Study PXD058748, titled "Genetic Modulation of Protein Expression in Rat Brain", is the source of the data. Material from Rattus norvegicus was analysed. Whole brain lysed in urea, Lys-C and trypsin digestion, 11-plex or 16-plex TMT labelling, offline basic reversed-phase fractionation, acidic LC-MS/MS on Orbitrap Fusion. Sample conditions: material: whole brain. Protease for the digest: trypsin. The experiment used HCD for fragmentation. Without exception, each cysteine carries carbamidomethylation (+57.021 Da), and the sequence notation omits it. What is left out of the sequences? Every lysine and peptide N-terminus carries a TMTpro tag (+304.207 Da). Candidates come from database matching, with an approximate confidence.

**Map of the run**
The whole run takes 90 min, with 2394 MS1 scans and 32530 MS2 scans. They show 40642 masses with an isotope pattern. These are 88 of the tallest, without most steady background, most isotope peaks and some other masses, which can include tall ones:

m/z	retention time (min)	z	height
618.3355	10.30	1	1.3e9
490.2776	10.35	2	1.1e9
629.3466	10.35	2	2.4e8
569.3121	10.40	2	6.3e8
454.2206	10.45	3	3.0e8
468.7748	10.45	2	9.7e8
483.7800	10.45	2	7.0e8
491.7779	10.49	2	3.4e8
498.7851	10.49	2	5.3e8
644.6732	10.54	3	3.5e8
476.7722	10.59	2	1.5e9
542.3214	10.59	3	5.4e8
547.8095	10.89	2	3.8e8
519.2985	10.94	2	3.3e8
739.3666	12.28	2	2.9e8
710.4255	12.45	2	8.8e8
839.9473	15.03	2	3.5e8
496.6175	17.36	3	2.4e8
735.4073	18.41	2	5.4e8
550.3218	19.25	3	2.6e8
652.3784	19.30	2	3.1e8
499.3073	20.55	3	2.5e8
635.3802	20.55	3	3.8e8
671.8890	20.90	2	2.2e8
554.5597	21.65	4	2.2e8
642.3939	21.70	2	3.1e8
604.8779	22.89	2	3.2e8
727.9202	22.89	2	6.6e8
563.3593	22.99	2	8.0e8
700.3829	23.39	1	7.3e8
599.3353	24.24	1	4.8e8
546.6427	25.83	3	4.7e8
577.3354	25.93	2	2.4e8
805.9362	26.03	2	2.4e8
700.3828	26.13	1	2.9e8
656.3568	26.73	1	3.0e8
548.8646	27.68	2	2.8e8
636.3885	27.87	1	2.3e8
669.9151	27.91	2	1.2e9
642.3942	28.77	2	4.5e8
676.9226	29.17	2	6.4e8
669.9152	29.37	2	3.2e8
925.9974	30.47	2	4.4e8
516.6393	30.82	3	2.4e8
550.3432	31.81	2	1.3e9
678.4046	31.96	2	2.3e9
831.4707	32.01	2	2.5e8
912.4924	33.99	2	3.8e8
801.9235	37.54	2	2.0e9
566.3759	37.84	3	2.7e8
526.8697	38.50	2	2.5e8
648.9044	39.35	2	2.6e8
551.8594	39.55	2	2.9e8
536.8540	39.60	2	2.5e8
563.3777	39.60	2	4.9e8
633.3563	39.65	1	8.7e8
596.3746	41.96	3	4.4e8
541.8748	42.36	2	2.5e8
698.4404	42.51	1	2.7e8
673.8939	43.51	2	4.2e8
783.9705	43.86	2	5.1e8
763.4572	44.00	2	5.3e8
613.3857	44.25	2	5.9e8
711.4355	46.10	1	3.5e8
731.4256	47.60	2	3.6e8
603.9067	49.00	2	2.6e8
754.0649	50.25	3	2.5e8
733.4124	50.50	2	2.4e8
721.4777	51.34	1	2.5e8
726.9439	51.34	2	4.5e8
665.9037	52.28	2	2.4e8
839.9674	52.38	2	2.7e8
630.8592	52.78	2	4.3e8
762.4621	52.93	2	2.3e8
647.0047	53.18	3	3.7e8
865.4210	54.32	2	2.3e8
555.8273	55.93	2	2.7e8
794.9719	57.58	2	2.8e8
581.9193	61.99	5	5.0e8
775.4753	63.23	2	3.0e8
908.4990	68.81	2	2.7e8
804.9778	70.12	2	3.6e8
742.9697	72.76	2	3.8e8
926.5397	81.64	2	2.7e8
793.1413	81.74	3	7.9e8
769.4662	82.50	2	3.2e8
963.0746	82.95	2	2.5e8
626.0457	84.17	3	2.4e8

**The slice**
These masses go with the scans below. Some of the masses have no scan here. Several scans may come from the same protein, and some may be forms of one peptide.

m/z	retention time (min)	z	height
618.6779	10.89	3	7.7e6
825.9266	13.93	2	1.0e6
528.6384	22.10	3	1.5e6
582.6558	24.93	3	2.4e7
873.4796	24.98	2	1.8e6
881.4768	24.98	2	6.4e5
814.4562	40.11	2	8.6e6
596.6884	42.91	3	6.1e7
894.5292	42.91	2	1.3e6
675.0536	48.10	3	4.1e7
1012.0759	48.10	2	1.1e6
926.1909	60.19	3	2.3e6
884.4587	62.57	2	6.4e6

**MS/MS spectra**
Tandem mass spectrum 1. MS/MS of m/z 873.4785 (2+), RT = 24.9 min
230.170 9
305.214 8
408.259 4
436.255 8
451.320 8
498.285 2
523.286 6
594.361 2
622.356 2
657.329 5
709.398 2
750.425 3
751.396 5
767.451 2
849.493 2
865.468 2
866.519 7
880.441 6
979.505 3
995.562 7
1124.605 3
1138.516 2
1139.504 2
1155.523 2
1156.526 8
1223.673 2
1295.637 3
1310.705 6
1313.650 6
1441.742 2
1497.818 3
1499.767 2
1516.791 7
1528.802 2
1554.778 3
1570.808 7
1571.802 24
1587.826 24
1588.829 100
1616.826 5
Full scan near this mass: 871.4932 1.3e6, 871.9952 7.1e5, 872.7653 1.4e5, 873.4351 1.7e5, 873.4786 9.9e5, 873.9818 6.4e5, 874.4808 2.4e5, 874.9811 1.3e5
Ion assignments: y1 451.320, y3 767.451, y4 866.519, y5 995.562, y5++ 498.285, y6 1124.605, y7 1223.673, y8 1310.705, b1 436.255, b2 523.286, b3 622.356, b4 751.396, b5 880.441, b6 979.505, b8 1295.637, y3-NH3 750.425, y4-NH3 849.493, a1 408.259, a3 594.361, cleaved tag 305.214
Top candidate: MSVEEVCRK (near certain)
From: Sodium/potassium-transporting ATPase subunit alpha-3 (Atp1a3, P06687)

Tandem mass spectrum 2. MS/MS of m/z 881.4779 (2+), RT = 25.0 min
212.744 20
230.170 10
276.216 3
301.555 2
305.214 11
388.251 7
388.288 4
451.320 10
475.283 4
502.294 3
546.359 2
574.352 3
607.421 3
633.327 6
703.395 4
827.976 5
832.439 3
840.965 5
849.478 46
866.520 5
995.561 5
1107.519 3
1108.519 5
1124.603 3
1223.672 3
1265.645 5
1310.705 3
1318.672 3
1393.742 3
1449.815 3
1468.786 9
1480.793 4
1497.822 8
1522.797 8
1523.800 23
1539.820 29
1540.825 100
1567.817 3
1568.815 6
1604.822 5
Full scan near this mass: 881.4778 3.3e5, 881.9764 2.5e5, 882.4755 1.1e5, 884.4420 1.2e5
Relative to scan 1, the neutral mass is about 16.00 Da heavier. Shared peaks include scan 1's y1, y4, y5, y6, y7 and y8.
Ion assignments: y1 451.320, y2 607.421, y4 866.520, y5 995.561, y6 1124.603, y7 1223.672, y8 1310.705, b2-CH4SO 475.283, b3-CH4SO 574.352, b4-CH4SO 703.395, b5-CH4SO 832.439, p-CH4SO++ 849.478, cleaved tag 305.214
Top candidate: M(+15.99)SVEEVCRK (near certain)
From: Sodium/potassium-transporting ATPase subunit alpha-3 (Atp1a3, P06687)

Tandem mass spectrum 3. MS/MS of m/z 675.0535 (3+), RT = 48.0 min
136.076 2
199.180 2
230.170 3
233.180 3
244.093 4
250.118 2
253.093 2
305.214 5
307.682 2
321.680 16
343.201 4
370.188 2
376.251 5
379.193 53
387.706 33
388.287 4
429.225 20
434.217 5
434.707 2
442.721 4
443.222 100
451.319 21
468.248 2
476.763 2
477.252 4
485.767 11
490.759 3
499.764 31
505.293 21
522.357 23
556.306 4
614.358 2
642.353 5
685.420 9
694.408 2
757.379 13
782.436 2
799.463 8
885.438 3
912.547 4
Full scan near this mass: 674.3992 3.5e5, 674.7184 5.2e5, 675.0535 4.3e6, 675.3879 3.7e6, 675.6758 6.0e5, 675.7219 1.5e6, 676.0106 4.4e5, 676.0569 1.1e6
Ion assignments: y1 451.319, y2 522.357, y3 685.420, y4 799.463, y5 912.547, b1 376.251, b2 505.293, b3 642.353, b3++ 321.680, b4 757.379, b4++ 379.193, b5 885.438, b5++ 443.222, b6++ 499.764, b7++ 556.306, y4-NH3 782.436, b4-H2O++ 370.188, b5-H2O++ 434.217, b5-NH3++ 434.707, b6-H2O++ 490.759, a3 614.358, internal DQ 244.093, internal HD 253.093, immonium Y 136.076, cleaved tag 305.214
Top candidate: AEHDQLLLNYAK (near certain)
From: Lamin-B1 (Lmnb1, P70615)

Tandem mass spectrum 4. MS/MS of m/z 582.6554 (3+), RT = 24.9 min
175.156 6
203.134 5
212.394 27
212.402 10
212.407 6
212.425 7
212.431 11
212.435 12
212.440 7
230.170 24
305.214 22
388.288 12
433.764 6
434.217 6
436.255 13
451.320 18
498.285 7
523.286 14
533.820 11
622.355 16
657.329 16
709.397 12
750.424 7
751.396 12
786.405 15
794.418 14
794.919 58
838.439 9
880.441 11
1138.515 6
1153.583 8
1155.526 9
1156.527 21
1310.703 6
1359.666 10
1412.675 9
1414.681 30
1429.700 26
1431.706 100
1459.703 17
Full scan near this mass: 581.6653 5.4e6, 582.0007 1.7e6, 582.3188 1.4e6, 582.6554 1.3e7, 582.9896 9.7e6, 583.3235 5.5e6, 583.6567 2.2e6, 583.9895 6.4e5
Same neutral mass as scan 1, at another charge and at about the same time. Shared peaks include that scan's b1, b2, b3, b4, b5, y1, y5++ and y8.
Ion assignments: y1 451.320, y4++ 433.764, y5++ 498.285, y8 1310.703, b1 436.255, b2 523.286, b3 622.355, b4 751.396, b5 880.441, y3-NH3 750.424, cleaved tag 305.214
Top candidate: MSVEEVCRK (near certain)
From: Sodium/potassium-transporting ATPase subunit alpha-3 (Atp1a3, P06687)

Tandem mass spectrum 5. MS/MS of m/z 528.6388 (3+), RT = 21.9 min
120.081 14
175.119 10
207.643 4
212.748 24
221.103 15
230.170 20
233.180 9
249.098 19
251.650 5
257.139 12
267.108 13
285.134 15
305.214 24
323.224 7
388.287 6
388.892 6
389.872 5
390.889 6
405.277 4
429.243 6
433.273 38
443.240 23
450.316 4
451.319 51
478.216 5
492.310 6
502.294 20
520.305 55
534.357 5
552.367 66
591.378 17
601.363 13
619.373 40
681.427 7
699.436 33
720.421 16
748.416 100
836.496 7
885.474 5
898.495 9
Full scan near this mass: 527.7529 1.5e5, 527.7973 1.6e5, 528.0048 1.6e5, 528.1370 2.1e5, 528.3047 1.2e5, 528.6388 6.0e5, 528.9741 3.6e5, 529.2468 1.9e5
Ion assignments: y1 451.319, y2 552.367, y3 699.436, y4 836.496, b1 433.273, b2 520.305, b3 619.373, b4 748.416, b5 885.474, b5++ 443.240, y2-H2O 534.357, y3-H2O 681.427, b2-H2O 502.294, b3-H2O 601.363, a1 405.277, a2 492.310, a3 591.378, a4 720.421, internal EH-H2O 249.098, internal HF-CO 257.139, internal EH 267.108, internal HF 285.134, immonium F 120.081, cleaved tag 305.214
Top candidate: QSVEHFTK (near certain)
From: eIF5-mimic protein 2 (Bzw1, Q6P7P5)

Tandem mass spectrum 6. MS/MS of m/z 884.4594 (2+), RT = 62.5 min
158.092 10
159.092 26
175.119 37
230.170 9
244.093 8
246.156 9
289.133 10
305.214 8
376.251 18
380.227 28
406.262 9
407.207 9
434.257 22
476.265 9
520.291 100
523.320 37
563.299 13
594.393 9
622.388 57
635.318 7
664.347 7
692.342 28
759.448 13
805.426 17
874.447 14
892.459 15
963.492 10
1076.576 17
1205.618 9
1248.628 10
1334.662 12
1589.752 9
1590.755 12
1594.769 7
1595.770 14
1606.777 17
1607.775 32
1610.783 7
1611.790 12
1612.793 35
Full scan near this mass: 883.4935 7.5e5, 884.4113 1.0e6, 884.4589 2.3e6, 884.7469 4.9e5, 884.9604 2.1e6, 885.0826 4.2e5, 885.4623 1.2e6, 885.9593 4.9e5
Ion assignments: y1 175.119, y3 407.207, y4 520.291, y5 635.318, y8 963.492, y9 1076.576, y10 1205.618, y11 1334.662, b1 434.257, b2 563.299, b3 692.342, b4 805.426, b5 892.459, b8 1248.628, y1-NH3 158.092, y2-NH3 289.133, b5-H2O 874.447, a1 406.262, a3 664.347, internal QD 244.093, cleaved tag 305.214
Top candidate: EEELSLQDITMR (near certain)
From: Actin-binding protein WASF1 (Wasf1, Q5BJU7)

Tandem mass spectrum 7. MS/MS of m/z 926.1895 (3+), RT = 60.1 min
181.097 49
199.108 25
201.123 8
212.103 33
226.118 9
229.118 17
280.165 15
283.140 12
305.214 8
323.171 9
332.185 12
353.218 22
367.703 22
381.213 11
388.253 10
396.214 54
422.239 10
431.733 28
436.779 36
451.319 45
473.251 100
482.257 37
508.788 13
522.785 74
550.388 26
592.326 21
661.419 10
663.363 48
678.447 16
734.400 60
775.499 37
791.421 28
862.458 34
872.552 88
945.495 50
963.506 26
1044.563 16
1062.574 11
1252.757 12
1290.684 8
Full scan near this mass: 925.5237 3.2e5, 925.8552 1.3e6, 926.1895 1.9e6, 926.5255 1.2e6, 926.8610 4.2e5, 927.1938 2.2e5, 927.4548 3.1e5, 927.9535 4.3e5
Ion assignments: y1 451.319, y2 550.388, y3 678.447, y4 775.499, y4++ 388.253, y5 872.552, y5++ 436.779, b3 592.326, b4 663.363, b5 734.400, b6 791.421, b7 862.458, b8 963.506, b9 1062.574, b11 1290.684, y3-NH3 661.419, y9-CH4SO 1252.757, b8-H2O 945.495, b9-H2O 1044.563, internal TV 201.123, internal PQ 226.118, internal VE 229.118, internal PPQ 323.171, internal PPQV 422.239, cleaved tag 305.214
Top candidate: GTEAAGATVVEAVPM(+15.99)SLPPQVK (near certain)
From: Alpha-1-antiproteinase (Serpina1, P17475)

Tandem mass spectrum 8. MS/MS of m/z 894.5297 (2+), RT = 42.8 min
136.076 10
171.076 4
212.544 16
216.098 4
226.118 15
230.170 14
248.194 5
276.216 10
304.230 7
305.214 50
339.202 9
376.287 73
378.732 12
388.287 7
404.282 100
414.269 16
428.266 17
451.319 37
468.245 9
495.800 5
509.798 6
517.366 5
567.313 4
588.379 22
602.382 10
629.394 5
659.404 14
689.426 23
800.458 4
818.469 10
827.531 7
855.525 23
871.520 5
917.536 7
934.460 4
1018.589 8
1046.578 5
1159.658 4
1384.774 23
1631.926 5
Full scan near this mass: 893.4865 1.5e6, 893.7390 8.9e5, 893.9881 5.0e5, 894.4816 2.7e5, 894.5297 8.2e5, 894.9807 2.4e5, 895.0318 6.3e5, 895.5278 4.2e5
Ion assignments: y1 451.319, y2 588.379, y3 689.426, y4 818.469, y5 917.536, y6 1046.578, y7 1159.658, y9 1384.774, b1 404.282, b3 629.394, b5 871.520, y4-H2O 800.458, a1 376.287, internal PQ 226.118, internal PQI 339.202, internal PQIE 468.245, internal PQIEV 567.313, cleaved tag 305.214
Top candidate: VPQIEVETHK (near certain)
From: Cytoplasmic dynein 1 heavy chain 1 (Dync1h1, P38650)

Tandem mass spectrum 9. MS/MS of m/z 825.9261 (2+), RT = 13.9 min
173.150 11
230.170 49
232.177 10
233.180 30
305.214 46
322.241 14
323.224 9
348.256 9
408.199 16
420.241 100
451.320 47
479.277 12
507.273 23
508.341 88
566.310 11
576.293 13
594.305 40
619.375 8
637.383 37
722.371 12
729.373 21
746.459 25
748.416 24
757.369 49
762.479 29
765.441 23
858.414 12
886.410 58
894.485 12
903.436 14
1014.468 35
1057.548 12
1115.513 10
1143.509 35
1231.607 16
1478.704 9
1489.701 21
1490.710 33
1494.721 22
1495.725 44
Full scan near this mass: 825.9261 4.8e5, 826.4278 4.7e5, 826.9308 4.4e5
Ion assignments: y1 451.320, y2 508.341, y3 637.383, y4 765.441, y5 894.485, y6 1057.548, y8 1231.607, b1 420.241, b2 507.273, b3 594.305, b4 757.369, b5 886.410, b6 1014.468, b7 1143.509, y3-H2O 619.375, y4-NH3 748.416, b3-H2O 576.293, a2 479.277, a3 566.310, a4 729.373, a5 858.414, a7 1115.513, cleaved tag 305.214
Top candidate: DSSYEQEGK (near certain)
From: Metabotropic glutamate receptor 8 (Grm8, P70579)

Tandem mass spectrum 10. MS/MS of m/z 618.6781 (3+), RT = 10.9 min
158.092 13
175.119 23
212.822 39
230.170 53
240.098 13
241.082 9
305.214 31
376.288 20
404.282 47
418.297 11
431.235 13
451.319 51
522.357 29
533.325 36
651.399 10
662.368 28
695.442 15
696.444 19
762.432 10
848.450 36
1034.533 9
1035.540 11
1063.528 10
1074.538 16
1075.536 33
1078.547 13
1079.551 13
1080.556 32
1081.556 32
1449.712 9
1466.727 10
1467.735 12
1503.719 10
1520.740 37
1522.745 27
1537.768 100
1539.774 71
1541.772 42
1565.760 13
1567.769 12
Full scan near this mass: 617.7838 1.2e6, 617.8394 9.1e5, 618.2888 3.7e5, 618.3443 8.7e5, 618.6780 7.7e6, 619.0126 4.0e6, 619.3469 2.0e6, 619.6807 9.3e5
Ion assignments: y1 451.319, y2 522.357, y3 651.399, b1 404.282, b2 533.325, b3 662.368, y4-NH3 762.432, a1 376.288, cleaved tag 305.214
Top candidate: VEEQREQEAK (near certain)
From: Actin-binding protein WASF1 (Wasf1, Q5BJU7)

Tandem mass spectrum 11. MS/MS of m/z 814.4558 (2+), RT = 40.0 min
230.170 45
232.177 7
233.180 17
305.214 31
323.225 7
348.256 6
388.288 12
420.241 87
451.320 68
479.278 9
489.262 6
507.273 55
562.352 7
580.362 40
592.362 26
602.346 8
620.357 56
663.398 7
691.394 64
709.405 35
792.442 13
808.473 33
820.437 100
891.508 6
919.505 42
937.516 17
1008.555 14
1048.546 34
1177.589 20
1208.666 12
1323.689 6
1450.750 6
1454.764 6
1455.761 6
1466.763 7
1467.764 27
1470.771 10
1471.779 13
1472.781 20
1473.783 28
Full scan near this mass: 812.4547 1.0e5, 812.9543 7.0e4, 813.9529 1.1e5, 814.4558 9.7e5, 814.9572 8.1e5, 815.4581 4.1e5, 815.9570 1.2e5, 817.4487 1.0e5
Ion assignments: y1 451.320, y2 580.362, y3 709.405, y4 808.473, y5 937.516, y6 1008.555, y8 1208.666, b1 420.241, b2 507.273, b3 620.357, b4 691.394, b5 820.437, b6 919.505, b7 1048.546, b8 1177.589, y2-H2O 562.352, b2-H2O 489.262, b3-H2O 602.346, a2 479.278, a3 592.362, a4 663.398, a5 792.442, a6 891.508, cleaved tag 305.214
Top candidate: DSLAEVEEK (near certain)
From: LRR binding FLII interacting protein 1 (Lrrfip1, A0A8I6A6Y5)

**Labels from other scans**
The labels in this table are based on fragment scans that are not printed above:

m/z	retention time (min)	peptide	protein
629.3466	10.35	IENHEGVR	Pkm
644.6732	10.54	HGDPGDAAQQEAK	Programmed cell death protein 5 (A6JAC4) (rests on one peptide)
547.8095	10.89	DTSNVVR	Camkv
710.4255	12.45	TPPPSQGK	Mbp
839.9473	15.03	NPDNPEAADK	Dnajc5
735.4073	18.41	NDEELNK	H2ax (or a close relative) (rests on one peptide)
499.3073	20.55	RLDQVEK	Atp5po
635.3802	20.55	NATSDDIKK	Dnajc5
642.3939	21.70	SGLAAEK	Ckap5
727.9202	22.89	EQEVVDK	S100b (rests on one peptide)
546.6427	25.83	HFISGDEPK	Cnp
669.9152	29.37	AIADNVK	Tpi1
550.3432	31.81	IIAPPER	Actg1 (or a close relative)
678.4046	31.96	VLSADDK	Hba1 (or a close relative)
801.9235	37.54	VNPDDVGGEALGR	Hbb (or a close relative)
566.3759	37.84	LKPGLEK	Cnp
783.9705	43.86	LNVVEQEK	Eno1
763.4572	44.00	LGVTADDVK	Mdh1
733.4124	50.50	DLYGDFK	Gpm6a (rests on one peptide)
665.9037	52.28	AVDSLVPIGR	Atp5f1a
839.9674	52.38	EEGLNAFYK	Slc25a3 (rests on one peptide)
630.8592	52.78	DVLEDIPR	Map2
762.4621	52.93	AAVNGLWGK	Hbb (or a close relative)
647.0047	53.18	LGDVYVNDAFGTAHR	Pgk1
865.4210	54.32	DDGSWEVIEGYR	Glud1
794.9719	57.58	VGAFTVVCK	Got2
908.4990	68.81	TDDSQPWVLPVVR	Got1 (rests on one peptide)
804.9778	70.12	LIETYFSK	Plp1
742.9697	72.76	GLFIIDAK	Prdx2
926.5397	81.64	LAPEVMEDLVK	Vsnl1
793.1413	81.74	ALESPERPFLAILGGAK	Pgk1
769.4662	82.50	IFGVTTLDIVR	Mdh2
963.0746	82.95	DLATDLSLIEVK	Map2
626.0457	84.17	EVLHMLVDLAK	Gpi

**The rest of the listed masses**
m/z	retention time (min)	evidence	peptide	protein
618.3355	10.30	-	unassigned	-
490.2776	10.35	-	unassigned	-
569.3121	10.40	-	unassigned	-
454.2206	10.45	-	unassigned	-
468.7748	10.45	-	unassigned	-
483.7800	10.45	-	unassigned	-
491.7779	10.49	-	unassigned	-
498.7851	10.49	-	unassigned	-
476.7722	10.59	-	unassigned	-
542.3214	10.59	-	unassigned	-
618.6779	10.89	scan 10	VEEQREQEAK	Wasf1
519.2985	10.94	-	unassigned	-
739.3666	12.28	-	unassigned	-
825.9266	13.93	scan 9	DSSYEQEGK	Grm8
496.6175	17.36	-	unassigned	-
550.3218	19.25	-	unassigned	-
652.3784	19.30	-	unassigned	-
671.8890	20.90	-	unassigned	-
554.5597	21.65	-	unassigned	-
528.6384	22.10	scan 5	QSVEHFTK	Bzw1
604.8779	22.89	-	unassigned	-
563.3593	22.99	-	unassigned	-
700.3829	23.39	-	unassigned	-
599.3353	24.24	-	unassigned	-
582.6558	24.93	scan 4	MSVEEVCRK	Atp1a3
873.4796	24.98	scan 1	MSVEEVCRK	Atp1a3
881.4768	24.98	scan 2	M(+15.99)SVEEVCRK	Atp1a3
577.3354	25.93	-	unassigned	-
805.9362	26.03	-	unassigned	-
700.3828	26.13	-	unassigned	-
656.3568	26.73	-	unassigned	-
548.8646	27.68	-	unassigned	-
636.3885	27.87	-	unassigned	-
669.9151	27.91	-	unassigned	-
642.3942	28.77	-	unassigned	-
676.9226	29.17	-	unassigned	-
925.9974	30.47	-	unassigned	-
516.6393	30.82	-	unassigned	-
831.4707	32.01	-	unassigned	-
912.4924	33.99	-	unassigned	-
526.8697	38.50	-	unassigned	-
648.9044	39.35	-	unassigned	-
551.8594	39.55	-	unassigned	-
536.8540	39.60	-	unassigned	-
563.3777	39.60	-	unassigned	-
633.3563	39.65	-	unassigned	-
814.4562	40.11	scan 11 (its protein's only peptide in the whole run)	DSLAEVEEK	Lrrfip1 (rests on one peptide)
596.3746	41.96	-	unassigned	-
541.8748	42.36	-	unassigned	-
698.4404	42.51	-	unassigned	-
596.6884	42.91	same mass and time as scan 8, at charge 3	VPQIEVETHK	Dync1h1
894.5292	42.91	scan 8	VPQIEVETHK	Dync1h1
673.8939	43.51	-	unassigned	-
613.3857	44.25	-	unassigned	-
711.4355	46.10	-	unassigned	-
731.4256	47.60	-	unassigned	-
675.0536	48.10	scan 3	AEHDQLLLNYAK	Lmnb1
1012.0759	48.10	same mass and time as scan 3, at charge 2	AEHDQLLLNYAK	Lmnb1
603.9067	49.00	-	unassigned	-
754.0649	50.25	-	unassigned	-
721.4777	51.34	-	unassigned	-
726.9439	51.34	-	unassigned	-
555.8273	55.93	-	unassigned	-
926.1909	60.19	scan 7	GTEAAGATVVEAVPM(+15.99)SLPPQVK	Serpina1
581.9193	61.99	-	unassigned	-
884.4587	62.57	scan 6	EEELSLQDITMR	Wasf1
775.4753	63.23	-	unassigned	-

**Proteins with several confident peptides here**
- Scans 6 and 10: 2 peptides of Actin-binding protein WASF1 (Wasf1, Q5BJU7). These scans cover residues 87-98 and 514-523 of its 559 residues.